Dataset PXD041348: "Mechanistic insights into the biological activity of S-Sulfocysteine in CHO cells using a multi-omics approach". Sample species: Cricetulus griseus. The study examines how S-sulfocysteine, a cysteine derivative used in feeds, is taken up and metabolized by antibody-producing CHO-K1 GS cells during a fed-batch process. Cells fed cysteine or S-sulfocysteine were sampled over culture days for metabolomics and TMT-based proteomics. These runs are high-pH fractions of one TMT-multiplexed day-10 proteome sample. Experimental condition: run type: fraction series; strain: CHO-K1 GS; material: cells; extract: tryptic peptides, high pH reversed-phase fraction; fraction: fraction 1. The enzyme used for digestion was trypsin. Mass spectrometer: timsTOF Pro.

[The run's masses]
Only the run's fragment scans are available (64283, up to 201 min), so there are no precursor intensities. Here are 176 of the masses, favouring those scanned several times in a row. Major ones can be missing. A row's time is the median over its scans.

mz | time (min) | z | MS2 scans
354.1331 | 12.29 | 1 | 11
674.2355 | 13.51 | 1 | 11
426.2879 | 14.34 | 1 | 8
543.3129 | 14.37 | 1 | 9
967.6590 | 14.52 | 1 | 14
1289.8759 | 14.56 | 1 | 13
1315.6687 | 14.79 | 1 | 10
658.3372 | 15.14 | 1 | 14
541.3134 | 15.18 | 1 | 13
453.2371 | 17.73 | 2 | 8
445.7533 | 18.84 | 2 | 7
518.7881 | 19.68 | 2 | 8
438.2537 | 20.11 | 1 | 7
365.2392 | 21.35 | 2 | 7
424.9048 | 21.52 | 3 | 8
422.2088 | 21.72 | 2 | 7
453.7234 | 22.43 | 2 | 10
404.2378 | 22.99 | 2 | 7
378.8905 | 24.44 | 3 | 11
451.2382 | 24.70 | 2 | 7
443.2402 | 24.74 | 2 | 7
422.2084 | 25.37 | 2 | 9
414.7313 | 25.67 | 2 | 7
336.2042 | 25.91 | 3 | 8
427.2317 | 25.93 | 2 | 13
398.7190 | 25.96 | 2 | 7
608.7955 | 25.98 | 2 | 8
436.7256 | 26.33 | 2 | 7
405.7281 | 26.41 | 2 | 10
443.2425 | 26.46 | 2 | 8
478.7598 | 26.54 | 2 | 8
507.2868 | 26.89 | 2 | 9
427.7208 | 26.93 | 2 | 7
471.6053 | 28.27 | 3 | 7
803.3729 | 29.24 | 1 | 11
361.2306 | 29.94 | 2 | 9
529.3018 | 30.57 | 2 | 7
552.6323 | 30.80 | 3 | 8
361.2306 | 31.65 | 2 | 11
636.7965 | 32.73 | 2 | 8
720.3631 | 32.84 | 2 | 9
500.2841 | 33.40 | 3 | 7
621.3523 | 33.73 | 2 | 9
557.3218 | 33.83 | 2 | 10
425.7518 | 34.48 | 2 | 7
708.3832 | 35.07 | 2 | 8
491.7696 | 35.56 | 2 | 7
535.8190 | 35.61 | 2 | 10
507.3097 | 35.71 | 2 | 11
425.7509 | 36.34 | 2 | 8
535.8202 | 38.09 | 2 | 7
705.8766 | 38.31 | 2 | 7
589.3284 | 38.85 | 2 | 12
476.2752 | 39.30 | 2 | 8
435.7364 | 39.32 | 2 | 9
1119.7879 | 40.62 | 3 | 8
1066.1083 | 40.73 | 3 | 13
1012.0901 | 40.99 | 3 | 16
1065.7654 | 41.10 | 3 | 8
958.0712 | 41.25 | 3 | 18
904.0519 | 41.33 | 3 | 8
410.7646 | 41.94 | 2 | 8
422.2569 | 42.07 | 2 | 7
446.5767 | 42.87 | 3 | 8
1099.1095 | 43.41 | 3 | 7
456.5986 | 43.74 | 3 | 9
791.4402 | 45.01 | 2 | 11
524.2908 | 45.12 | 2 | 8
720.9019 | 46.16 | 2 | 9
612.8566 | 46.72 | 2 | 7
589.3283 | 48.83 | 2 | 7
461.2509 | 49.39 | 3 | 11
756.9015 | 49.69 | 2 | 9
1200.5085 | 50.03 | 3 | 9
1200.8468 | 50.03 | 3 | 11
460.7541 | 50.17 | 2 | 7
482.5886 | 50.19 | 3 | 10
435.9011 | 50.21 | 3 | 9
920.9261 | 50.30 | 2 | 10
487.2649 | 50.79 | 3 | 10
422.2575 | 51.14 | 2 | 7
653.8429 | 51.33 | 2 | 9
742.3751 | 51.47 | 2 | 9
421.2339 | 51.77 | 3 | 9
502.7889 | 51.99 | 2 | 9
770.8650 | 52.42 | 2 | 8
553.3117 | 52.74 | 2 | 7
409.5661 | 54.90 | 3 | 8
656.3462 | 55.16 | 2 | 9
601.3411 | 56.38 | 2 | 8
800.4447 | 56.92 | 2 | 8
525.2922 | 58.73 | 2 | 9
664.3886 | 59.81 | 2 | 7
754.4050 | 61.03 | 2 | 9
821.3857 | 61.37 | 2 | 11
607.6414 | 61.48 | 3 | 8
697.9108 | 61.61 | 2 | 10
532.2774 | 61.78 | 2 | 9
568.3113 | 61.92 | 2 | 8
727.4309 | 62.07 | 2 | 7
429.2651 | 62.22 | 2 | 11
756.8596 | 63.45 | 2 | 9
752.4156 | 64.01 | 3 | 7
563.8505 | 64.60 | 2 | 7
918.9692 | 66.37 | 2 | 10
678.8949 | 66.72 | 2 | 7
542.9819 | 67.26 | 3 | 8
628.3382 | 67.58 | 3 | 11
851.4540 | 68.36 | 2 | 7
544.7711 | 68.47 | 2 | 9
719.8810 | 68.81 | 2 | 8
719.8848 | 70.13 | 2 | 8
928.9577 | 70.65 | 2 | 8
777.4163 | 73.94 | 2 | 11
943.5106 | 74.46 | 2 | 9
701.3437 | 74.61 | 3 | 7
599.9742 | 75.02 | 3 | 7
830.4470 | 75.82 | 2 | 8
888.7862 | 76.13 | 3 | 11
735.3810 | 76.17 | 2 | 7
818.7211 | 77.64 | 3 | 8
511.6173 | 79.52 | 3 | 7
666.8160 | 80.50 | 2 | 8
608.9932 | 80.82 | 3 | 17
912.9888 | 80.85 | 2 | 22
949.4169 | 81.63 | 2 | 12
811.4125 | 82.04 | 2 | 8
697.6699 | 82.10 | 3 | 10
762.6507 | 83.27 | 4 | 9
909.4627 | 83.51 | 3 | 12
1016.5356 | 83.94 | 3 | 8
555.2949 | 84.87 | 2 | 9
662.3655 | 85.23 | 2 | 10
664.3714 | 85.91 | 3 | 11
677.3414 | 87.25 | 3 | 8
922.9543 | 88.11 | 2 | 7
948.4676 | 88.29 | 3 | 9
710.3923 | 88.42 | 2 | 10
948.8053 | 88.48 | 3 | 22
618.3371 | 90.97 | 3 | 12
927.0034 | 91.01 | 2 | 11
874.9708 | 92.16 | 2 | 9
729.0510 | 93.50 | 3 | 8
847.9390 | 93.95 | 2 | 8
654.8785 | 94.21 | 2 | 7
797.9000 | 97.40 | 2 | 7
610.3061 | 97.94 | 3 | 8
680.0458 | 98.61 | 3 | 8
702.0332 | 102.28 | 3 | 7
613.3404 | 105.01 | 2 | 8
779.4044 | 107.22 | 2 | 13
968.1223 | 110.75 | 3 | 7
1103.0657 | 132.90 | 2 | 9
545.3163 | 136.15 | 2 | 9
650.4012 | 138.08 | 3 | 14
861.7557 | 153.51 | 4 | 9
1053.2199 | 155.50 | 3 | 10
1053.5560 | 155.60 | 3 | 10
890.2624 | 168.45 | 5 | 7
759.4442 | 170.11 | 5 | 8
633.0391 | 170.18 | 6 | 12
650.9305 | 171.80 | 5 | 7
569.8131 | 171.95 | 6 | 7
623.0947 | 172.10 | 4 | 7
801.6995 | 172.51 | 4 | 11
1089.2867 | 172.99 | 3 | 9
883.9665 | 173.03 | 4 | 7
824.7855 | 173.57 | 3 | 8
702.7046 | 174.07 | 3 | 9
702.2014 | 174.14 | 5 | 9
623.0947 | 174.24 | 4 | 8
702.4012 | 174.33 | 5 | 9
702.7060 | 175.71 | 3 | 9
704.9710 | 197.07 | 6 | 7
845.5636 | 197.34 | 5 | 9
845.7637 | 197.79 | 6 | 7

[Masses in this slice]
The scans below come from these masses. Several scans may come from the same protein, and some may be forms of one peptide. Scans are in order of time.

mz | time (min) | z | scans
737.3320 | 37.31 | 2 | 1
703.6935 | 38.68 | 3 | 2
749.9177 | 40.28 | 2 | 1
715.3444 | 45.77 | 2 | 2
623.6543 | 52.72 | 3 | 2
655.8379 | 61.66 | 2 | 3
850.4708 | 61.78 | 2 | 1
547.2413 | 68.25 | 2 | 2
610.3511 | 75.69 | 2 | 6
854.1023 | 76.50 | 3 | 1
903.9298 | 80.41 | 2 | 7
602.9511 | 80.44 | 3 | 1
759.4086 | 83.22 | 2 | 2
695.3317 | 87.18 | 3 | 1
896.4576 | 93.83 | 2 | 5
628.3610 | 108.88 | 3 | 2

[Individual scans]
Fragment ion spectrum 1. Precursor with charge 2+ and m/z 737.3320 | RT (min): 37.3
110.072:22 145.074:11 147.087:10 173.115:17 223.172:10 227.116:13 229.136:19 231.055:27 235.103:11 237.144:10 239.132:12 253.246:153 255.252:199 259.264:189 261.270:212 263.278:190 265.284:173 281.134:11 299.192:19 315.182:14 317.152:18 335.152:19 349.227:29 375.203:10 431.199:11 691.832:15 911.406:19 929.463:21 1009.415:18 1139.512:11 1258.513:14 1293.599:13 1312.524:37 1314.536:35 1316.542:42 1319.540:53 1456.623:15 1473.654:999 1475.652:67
Leading candidate: (tmtpro)-C(cam)ANTC(cam)VEC(cam)R (0.55); alternatively none of these (0.45)
From: Four and a half LIM domains protein 1 (H671_xg20255, A0A061HUR3), if the peptide is right
Matched peaks: 1473.654 (precursor); 335.152 (y2); 911.406 (b5); 1009.415 (y8); 1139.512 (b7)

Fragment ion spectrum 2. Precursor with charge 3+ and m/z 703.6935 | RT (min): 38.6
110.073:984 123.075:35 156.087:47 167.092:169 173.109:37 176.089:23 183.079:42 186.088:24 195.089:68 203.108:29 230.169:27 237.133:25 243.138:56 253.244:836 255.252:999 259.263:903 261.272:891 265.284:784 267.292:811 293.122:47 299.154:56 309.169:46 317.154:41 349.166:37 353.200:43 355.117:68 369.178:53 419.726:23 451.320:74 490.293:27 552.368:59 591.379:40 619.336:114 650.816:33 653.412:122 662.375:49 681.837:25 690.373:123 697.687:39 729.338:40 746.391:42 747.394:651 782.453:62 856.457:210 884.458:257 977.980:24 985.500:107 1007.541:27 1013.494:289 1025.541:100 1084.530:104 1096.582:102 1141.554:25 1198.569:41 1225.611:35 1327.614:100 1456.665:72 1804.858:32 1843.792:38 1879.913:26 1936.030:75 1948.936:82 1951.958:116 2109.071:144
Leading candidate: (tmtpro)-GQEAGHEAGGEETTK(tmtpro) (0.99)
From: Cell growth-regulating nucleolar protein (Lyar, G3GWE6)
Matched peaks: 110.073 (immonium H); 747.394 (b5); 1013.494 (b7); 884.458 (b6); 856.457 (a6); 2109.071 (precursor); 690.373 (b4); 653.412 (y3); 619.336 (b3); 985.500 (a7); 1084.530 (b8); 1096.582 (y8); 1025.541 (y7); 1327.614 (b11); 451.320 (y1); 1456.665 (b12); 782.453 (y4); 552.368 (y2); 662.375 (a4); 1198.569 (b10); 697.687 (precursor-H2O^3); 1225.611 (y9); 490.293 (b2); 1007.541 (y7-H2O); 1141.554 (b9); 681.837 (y10^2); 186.088 (internal-AGG)

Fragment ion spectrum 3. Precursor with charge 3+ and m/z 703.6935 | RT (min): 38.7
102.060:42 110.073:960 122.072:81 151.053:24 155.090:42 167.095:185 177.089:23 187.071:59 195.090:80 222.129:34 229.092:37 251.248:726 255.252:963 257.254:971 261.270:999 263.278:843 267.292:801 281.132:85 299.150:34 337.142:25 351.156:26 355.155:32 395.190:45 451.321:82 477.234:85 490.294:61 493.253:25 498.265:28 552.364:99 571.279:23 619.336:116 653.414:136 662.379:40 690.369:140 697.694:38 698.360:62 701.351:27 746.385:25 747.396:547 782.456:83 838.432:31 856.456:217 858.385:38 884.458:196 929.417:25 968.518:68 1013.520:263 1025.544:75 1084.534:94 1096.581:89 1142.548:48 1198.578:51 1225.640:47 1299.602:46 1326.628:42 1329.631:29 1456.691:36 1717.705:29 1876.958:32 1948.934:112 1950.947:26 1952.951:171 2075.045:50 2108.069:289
The same precursor as scan 2 and at about the same time. Recurring here: that scan's b8, b10, y1, y2, y3, y4, y7 and y8.
Leading candidate: (tmtpro)-GQEAGHEAGGEETTK(tmtpro) (0.99)
From: Cell growth-regulating nucleolar protein (Lyar, G3GWE6)
Matched peaks: 110.073 (immonium H); 747.396 (b5); 856.456 (a6); 884.458 (b6); 690.369 (b4); 653.414 (y3); 619.336 (b3); 552.364 (y2); 1084.534 (b8); 1096.581 (y8); 782.456 (y4); 451.321 (y1); 1025.544 (y7); 968.518 (y6); 490.294 (b2); 1198.578 (b10); 1225.640 (y9); 662.379 (a4); 697.694 (precursor-H2O^3); 701.351 (y11-H2O^2); 571.279 (b9^2)

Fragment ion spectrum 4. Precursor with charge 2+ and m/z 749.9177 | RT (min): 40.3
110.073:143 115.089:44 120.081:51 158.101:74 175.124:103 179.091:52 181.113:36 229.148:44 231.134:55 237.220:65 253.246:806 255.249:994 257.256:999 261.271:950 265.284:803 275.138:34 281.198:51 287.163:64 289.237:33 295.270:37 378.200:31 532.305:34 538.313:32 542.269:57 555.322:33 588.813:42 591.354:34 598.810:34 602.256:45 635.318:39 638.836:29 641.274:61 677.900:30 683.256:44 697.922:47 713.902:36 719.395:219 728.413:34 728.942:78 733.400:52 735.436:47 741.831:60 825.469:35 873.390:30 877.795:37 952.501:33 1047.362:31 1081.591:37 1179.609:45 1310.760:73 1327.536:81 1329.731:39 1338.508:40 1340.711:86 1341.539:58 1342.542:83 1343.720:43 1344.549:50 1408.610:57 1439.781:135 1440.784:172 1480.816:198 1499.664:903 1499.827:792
Leading candidate: not identified

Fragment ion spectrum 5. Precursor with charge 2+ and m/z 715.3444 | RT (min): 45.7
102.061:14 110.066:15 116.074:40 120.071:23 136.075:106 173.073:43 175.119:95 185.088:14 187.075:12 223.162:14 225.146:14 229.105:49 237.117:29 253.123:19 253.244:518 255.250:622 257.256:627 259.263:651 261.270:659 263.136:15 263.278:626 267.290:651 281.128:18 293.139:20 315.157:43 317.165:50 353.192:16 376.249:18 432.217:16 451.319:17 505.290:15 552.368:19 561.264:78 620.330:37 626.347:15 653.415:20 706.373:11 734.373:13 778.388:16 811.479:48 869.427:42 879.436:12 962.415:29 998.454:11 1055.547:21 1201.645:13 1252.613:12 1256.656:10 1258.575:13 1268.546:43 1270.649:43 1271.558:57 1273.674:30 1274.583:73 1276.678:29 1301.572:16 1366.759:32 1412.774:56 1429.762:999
Leading candidate: (tmtpro)-YASAGDEAADR (0.90)
From: DiGeorge syndrome critical region gene 6 (LOC103160536, A0A8C2LKE6)
Matched peaks: 136.075 (immonium Y); 175.119 (y1); 561.264 (y5); 869.427 (b6); 962.415 (y10); 432.217 (y4); 626.347 (b3)

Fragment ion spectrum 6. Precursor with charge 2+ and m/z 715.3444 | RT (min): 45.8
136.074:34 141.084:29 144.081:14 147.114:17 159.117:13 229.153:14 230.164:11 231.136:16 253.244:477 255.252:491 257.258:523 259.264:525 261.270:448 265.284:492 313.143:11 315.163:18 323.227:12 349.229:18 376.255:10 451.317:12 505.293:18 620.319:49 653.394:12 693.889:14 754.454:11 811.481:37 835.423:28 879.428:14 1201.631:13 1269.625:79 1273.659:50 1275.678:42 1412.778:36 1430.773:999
Leading candidate: (tmtpro)-YASAGDEAADR (0.60); alternatively none of these (0.40)
From: DiGeorge syndrome critical region gene 6 (LOC103160536, A0A8C2LKE6), if the peptide is right
Matched peaks: 136.074 (immonium Y)

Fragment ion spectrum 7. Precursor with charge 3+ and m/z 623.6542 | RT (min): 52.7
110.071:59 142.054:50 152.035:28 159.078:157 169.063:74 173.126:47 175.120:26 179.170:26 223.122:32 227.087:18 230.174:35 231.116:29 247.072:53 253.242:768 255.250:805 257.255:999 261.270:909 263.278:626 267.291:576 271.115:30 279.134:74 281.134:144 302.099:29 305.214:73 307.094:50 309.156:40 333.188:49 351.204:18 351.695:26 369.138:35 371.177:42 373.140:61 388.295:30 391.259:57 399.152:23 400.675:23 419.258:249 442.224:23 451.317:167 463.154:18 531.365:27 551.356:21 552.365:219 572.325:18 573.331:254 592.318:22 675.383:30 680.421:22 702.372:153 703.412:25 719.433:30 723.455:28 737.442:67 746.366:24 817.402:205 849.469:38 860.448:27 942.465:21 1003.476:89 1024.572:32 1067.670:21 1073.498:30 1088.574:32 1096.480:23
Leading candidate: (tmtpro)-GGPGEDADEGQTK(tmtpro) (0.99)
From: Cell growth-regulating nucleolar protein (Lyar, G3GWE6)
Matched peaks: 573.331 (b4); 419.258 (b2); 552.365 (y2); 817.402 (b6); 451.317 (y1); 702.372 (b5); 1003.476 (b8); 305.214 (cleaved tag); 737.442 (y4); 391.259 (a2); 849.469 (y5-NH3); 719.433 (y4-H2O); 680.421 (y3)

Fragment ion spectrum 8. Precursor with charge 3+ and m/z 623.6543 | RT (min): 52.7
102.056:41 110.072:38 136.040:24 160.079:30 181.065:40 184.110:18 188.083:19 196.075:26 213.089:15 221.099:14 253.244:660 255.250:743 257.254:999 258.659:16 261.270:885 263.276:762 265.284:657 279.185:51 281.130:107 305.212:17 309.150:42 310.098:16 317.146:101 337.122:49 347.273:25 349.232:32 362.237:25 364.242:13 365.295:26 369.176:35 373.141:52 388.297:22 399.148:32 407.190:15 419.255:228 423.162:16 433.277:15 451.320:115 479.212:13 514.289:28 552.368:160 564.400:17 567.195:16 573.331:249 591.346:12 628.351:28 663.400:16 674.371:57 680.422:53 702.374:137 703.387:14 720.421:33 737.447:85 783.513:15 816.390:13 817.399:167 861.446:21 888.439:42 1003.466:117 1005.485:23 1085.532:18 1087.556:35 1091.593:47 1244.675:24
Same precursor as scan 7 and at about the same time. The peaks in common include scan 7's b4, b5, b6, b8, y1, y2, y3 and y4.
Leading candidate: (tmtpro)-GGPGEDADEGQTK(tmtpro) (0.99)
From: Cell growth-regulating nucleolar protein (Lyar, G3GWE6)
Matched peaks: 573.331 (b4); 419.255 (b2); 817.399 (b6); 552.368 (y2); 702.374 (b5); 1003.466 (b8); 451.320 (y1); 737.447 (y4); 680.422 (y3); 888.439 (b7); 102.056 (immonium E); 720.421 (y4-NH3); 362.237 (b1); 305.212 (cleaved tag); 663.400 (y3-NH3)

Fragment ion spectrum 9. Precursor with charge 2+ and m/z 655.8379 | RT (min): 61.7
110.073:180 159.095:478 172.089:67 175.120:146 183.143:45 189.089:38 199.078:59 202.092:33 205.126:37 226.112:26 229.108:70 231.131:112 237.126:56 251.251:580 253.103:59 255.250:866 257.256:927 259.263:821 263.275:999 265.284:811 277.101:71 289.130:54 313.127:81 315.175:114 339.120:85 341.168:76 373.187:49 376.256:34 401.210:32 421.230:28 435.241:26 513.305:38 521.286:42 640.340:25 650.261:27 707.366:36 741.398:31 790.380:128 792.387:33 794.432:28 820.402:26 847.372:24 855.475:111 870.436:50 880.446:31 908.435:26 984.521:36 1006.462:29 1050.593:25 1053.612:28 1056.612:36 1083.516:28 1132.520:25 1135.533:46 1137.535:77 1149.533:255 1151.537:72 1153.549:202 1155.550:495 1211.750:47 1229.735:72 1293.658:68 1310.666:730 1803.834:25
Leading candidate: (tmtpro)-SEWNSVER (0.90)
From: Pescadillo homolog (Pes1, A0A9J7EZ23)
Matched peaks: 1310.666 (precursor); 175.120 (y1); 790.380 (y6); 521.286 (b2); 707.366 (b3); 880.446 (a5); 908.435 (b5)

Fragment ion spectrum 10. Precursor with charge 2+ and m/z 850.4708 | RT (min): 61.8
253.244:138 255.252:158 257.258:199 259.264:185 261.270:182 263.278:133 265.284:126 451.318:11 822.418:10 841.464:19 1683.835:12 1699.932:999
Leading candidate: (tmtpro)-GTTEEQVEAK(tmtpro) (0.60); alternatively none of these (0.40)
From: Cell growth-regulating nucleolar protein (Lyar, G3GWE6), if the peptide is right
Matched peaks: 1699.932 (precursor); 841.464 (precursor-H2O^2); 451.318 (y1); 822.418 (b5)

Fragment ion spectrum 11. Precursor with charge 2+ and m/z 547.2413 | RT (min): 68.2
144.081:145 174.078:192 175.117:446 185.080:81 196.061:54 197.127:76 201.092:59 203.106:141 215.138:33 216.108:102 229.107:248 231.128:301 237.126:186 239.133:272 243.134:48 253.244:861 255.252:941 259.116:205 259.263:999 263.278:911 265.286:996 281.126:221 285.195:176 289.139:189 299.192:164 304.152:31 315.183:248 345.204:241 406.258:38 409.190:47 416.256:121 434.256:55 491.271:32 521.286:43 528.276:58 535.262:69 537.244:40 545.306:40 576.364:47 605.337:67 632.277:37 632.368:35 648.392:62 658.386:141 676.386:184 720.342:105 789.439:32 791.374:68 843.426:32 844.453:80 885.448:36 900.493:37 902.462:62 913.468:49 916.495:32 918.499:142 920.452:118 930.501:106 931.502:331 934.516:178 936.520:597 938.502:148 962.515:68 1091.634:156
Leading candidate: (ac)-MEAANC(cam)SLR (0.90)
From: NudC domain-containing protein 1 (Nudcd1, A0A9J7GJA2)
Matched peaks: 175.117 (y1); 720.342 (y6); 535.262 (y4); 791.374 (y7); 632.277 (y5-NH3)

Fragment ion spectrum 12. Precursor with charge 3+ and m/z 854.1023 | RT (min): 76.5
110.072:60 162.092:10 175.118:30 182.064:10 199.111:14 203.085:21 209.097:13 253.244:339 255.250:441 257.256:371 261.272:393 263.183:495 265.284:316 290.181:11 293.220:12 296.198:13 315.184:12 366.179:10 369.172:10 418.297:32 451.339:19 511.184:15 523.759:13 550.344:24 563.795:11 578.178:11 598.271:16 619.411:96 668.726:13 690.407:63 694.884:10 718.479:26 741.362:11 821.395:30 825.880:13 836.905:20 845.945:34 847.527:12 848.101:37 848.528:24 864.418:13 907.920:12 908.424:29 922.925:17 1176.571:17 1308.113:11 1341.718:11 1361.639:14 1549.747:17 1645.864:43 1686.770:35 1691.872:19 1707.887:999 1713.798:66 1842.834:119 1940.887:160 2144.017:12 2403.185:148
Leading candidate: (tmtpro)-LSGQPEEGETEDHEVPAK(tmtpro) (0.90)
From: Cell growth-regulating nucleolar protein (Lyar, G3GWE6)
Matched peaks: 1842.834 (b14); 619.411 (y3); 1713.798 (b13); 690.407 (b4); 110.072 (immonium H); 848.101 (precursor-H2O^3); 418.297 (b1); 718.479 (y4); 847.527 (y5)

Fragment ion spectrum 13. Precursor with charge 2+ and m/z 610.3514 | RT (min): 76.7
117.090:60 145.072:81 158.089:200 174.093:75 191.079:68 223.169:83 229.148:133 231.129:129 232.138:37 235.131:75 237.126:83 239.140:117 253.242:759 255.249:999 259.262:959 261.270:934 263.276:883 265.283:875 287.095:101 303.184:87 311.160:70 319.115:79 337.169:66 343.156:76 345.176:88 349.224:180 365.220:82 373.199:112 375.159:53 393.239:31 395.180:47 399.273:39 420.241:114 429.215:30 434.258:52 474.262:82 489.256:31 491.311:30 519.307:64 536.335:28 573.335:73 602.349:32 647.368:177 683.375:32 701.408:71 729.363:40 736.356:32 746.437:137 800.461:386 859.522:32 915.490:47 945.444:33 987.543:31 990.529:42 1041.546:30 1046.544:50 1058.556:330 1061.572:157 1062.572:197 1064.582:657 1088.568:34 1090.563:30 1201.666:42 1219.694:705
Leading candidate: (tmtpro)-DVQVLEGR (0.90)
From: NudC domain-containing protein 1 (Nudcd1, A0A9J7GJA2)
Matched peaks: 1219.694 (precursor); 800.461 (y7); 647.368 (b3); 746.437 (b4); 420.241 (b1); 474.262 (y4); 573.335 (y5); 519.307 (b2); 232.138 (y2); 683.375 (y6-H2O); 859.522 (b5); 491.311 (a2)

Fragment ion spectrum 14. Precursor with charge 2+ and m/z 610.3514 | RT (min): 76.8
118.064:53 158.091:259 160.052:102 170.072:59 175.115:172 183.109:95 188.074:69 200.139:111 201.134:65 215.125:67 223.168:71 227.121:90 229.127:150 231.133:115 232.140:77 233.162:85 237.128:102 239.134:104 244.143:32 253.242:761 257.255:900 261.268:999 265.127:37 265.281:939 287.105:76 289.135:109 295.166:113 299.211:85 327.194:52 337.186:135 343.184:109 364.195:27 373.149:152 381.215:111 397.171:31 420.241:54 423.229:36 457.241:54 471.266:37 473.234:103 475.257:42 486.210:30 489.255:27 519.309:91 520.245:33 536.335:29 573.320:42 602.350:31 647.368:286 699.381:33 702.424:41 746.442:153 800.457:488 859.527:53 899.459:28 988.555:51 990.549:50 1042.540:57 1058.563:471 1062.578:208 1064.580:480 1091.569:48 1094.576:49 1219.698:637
The same precursor as scan 13 and at about the same time. Recurring here: that scan's b1, b2, b3, b4, b5, y2 and y7.
Leading candidate: (tmtpro)-DVQVLEGR (0.99)
From: NudC domain-containing protein 1 (Nudcd1, A0A9J7GJA2)
Matched peaks: 1219.698 (precursor); 800.457 (y7); 647.368 (b3); 158.091 (y1-NH3); 746.442 (b4); 229.127 (y4-NH3^2); 519.309 (b2); 232.140 (y2); 457.241 (y4-NH3); 420.241 (b1); 859.527 (b5); 988.555 (b6)

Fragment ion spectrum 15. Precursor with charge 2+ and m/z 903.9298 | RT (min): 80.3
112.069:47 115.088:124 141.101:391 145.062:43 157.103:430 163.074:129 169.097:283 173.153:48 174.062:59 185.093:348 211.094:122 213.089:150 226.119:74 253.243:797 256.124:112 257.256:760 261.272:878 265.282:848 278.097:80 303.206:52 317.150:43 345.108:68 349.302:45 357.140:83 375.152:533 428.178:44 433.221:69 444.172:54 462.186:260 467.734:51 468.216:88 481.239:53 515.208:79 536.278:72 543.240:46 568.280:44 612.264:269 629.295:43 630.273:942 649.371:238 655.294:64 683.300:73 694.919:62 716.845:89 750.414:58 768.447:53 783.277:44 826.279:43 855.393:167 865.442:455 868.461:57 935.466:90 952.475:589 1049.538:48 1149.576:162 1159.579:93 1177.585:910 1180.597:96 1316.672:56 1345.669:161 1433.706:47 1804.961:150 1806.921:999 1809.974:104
Leading candidate: (tmtpro)-C(cam)ALTDSPQPASPDGS (0.99)
From: Elongator complex protein 2 (Elp2, A0A8C2LN87)
Matched peaks: 630.273 (y7); 1177.585 (b8); 952.475 (b6); 375.152 (y4); 865.442 (b5); 612.264 (y7-H2O); 462.186 (y5); 649.371 (b3); 855.393 (y9); 1345.669 (b10); 163.074 (y2); 1159.579 (b8-H2O); 357.140 (y4-H2O); 278.097 (y3); 515.208 (y6-H2O); 536.278 (b2); 750.414 (b4); 444.172 (y5-H2O); 481.239 (internal-PQPAS); 1049.538 (b7); 428.178 (internal-DSPQ); 145.062 (y2-H2O)

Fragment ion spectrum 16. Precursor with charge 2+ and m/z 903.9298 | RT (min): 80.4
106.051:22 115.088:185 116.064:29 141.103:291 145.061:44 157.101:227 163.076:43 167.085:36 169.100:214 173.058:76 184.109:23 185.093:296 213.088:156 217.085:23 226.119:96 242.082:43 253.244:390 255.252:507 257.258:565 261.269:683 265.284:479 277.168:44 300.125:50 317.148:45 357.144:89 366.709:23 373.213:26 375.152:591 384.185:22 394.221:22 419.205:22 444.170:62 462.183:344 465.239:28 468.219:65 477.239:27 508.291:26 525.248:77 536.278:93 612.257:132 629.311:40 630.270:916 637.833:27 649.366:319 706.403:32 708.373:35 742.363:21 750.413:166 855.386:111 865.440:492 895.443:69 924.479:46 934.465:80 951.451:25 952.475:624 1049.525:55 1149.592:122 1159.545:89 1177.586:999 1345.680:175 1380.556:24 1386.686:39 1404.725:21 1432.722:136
Same precursor as scan 15 and at about the same time. The peaks in common include that scan's b6, b7, b8, b10, y4, y5, y7 and y9.
Leading candidate: (tmtpro)-C(cam)ALTDSPQPASPDGS (0.99)
From: Elongator complex protein 2 (Elp2, A0A8C2LN87)
Matched peaks: 1177.586 (b8); 630.270 (y7); 952.475 (b6); 375.152 (y4); 865.440 (b5); 462.183 (y5); 649.366 (b3); 185.093 (internal-SP); 1345.680 (b10); 750.413 (b4); 213.088 (internal-PD); 1432.722 (b11); 612.257 (y7-H2O); 1149.592 (a8); 855.386 (y9); 226.119 (internal-PQ); 536.278 (b2); 357.144 (y4-H2O); 934.465 (b6-H2O); 444.170 (y5-H2O); 1049.525 (b7); 924.479 (a6); 145.061 (y2-H2O); 465.239 (b1); 508.291 (a2); 106.051 (y1); 384.185 (internal-QPAS)

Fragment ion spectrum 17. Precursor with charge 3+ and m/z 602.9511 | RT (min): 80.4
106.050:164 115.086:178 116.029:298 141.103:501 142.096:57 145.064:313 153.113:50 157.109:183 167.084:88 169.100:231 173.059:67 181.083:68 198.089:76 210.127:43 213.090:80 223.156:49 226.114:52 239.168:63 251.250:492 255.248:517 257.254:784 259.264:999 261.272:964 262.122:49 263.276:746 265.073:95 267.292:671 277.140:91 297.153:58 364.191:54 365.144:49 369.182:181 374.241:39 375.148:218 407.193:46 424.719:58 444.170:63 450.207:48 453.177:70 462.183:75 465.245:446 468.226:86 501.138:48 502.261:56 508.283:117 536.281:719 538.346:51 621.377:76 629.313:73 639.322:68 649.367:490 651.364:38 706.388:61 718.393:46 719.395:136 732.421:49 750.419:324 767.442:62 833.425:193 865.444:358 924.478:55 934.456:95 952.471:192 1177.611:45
The same neutral mass as scan 15, in a different charge state and at about the same time. Recurring here: that scan's b2, b3, b4, b5, b6, y4 and y5.
Leading candidate: (tmtpro)-C(cam)ALTDSPQPASPDGS (0.99)
From: Elongator complex protein 2 (Elp2, A0A8C2LN87)
Matched peaks: 536.281 (b2); 649.367 (b3); 465.245 (b1); 865.444 (b5); 750.419 (b4); 375.148 (y4); 952.471 (b6); 106.050 (y1); 508.283 (a2); 934.456 (b6-H2O); 621.377 (a3); 462.183 (y5); 444.170 (y5-H2O); 297.153 (internal-QPA); 924.478 (a6)

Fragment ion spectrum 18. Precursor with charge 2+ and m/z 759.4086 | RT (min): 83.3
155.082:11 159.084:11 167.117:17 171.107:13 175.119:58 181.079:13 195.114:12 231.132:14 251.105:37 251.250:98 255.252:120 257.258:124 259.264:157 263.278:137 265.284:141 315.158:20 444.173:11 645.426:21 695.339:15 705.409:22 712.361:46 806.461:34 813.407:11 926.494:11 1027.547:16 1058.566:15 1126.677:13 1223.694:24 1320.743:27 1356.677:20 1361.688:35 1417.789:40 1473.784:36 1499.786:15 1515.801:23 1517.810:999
Leading candidate: (tmtpro)-ADTLTPPEVDR (0.90)
From: Septin-4 isoform X1 (Septin4, A0A9J7H2G3)
Matched peaks: 1517.810 (precursor); 175.119 (y1); 712.361 (y6); 806.461 (b5); 705.409 (b4); 1027.547 (y9); 695.339 (y6-NH3); 926.494 (y8); 813.407 (y7)

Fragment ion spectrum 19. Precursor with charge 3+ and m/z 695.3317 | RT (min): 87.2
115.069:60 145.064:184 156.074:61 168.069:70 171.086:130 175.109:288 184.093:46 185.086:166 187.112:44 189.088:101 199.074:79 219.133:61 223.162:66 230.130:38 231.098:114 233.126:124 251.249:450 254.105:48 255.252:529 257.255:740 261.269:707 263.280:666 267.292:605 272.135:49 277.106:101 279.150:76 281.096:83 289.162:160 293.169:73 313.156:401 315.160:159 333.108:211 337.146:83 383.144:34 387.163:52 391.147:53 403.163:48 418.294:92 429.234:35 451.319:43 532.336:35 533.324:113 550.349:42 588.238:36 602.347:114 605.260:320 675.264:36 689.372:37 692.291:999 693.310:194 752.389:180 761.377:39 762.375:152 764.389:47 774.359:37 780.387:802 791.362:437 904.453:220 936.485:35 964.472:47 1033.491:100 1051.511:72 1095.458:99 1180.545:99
Leading candidate: (tmtpro)-LDC(cam)SPSSELVSGGSDNR (0.99)
From: Elongator complex protein 2 (Elp2, A0A8C2LN87)
Matched peaks: 692.291 (y7); 780.387 (b4); 791.362 (y8); 605.260 (y6); 904.453 (y9); 752.389 (a4); 289.162 (y2); 762.375 (b4-H2O); 533.324 (b2); 1033.491 (y10); 1180.545 (b8); 418.294 (b1); 1051.511 (b7); 387.163 (y3-NH3); 272.135 (y2-NH3); 964.472 (b6); 675.264 (y7-NH3); 588.238 (y6-NH3); 429.234 (internal-SELV)

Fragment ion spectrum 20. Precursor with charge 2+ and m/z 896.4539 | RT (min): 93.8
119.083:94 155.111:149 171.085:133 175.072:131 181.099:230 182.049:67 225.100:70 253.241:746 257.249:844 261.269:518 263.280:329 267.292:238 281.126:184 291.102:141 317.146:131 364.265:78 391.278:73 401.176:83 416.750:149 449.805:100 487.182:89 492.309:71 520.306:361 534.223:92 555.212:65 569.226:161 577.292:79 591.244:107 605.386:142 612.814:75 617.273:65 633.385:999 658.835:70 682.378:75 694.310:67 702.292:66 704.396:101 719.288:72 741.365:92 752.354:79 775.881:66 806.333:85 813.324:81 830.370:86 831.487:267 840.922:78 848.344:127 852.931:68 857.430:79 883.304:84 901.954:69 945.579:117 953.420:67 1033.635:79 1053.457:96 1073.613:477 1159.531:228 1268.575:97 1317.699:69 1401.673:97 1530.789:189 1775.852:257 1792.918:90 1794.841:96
Leading candidate: (tmtpro)-SQLPTLEQDGGTQN (0.65); alternatively none of these (0.35)
From: Transcriptional coactivator YAP1 (Yap1, A0A9J7FXZ8), if the peptide is right
Matched peaks: 633.385 (b3); 1073.613 (b7); 520.306 (b2); 831.487 (b5); 1159.531 (y11); 605.386 (a3); 848.344 (y8); 591.244 (y6); 401.176 (y4-H2O); 719.288 (y7); 492.309 (a2)

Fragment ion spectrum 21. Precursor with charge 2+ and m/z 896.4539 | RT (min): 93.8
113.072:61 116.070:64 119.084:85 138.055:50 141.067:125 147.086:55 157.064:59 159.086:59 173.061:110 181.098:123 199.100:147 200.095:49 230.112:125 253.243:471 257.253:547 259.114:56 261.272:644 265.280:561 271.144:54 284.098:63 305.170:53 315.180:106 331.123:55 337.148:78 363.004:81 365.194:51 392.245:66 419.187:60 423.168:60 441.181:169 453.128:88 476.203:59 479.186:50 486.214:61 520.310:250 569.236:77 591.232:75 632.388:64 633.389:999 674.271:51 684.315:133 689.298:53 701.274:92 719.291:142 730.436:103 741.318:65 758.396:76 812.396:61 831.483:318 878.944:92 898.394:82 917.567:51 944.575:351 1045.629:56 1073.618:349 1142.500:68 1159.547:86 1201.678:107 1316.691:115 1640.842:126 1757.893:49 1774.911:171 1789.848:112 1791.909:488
Leading candidate: (tmtpro)-SQLPTLEQDGGTQN (0.99)
From: Transcriptional coactivator YAP1 (Yap1, A0A9J7FXZ8)
Matched peaks: 633.389 (b3); 1791.909 (precursor); 944.575 (b6); 1073.618 (b7); 831.483 (b5); 520.310 (b2); 719.291 (y7); 684.315 (internal-PTLEQD); 1316.691 (b9); 1201.678 (b8); 730.436 (b4); 701.274 (y7-H2O); 591.232 (y6); 1142.500 (y11-NH3); 392.245 (b1); 486.214 (internal-LEQD); 419.187 (y4); 476.203 (y5); 331.123 (internal-DGGT)

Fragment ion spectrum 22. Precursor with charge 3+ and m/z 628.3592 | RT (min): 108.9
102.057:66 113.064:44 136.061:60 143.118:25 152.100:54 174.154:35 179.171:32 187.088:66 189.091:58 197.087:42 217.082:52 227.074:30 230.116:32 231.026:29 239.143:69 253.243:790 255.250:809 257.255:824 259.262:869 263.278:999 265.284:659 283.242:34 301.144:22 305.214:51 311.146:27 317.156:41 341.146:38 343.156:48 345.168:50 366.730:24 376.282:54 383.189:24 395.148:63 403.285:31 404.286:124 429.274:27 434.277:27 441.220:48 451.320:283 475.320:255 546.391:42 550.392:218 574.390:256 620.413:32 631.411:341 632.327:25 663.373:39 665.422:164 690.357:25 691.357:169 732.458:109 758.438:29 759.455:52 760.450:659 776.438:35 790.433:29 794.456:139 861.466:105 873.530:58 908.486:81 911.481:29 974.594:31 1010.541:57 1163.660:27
Leading candidate: (tmtpro)-VAVGELTDEDVK(tmtpro) (0.99)
From: DNA replication licensing factor MCM2 (Mcm2, G3H7V9)
Matched peaks: 760.450 (b5); 631.411 (b4); 451.320 (y1); 574.390 (b3); 475.320 (b2); 550.392 (y2); 665.422 (y3); 794.456 (y4); 404.286 (b1); 732.458 (a5); 873.530 (b6); 1010.541 (y6); 376.282 (a1); 305.214 (cleaved tag); 546.391 (a3); 776.438 (y4-H2O); 974.594 (b7)

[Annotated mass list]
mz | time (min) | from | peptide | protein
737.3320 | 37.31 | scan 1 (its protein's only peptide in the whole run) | (tmtpro)-C(cam)ANTC(cam)VEC(cam)R (uncertain) | Four and a half LIM domains protein 1 (A0A061HUR3), if the peptide is right (rests on one peptide)
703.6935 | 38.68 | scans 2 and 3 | (tmtpro)-GQEAGHEAGGEETTK(tmtpro) | Lyar
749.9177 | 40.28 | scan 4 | no label | -
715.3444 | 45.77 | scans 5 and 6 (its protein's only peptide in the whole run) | (tmtpro)-YASAGDEAADR | DiGeorge syndrome critical region gene 6 (A0A8C2LKE6) (rests on one peptide)
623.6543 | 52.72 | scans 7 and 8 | (tmtpro)-GGPGEDADEGQTK(tmtpro) | Lyar
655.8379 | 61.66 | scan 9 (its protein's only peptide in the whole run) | (tmtpro)-SEWNSVER | Pes1 (rests on one peptide)
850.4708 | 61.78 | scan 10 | (tmtpro)-GTTEEQVEAK(tmtpro) (uncertain) | Lyar, if the peptide is right
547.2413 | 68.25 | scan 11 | (ac)-MEAANC(cam)SLR | Nudcd1
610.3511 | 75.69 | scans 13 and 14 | (tmtpro)-DVQVLEGR | Nudcd1
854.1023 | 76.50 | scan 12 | (tmtpro)-LSGQPEEGETEDHEVPAK(tmtpro) | Lyar
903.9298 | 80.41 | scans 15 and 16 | (tmtpro)-C(cam)ALTDSPQPASPDGS | Elp2
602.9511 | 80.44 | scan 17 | (tmtpro)-C(cam)ALTDSPQPASPDGS | Elp2
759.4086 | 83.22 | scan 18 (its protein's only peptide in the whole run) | (tmtpro)-ADTLTPPEVDR | Septin4 (rests on one peptide)
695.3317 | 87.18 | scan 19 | (tmtpro)-LDC(cam)SPSSELVSGGSDNR | Elp2
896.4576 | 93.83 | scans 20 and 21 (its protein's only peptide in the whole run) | (tmtpro)-SQLPTLEQDGGTQN | Yap1 (rests on one peptide)
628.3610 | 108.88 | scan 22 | (tmtpro)-VAVGELTDEDVK(tmtpro) | Mcm2

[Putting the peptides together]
- Scans 2, 3, 7, 8 and 12: 3 peptides of Cell growth-regulating nucleolar protein (Lyar, G3GWE6). These scans cover residues 217-231, 255-267 and 292-309 of its 382 residues. Scan 10 may belong here too.
- Scans 11, 13 and 14: 2 peptides of NudC domain-containing protein 1 (Nudcd1, A0A9J7GJA2). These scans cover residues 1-9 and 316-323 of its 582 residues.
- Scans 15, 16, 17 and 19: 2 peptides of Elongator complex protein 2 (Elp2, A0A8C2LN87). These scans cover residues 70-86 and 819-833 of its 833 residues.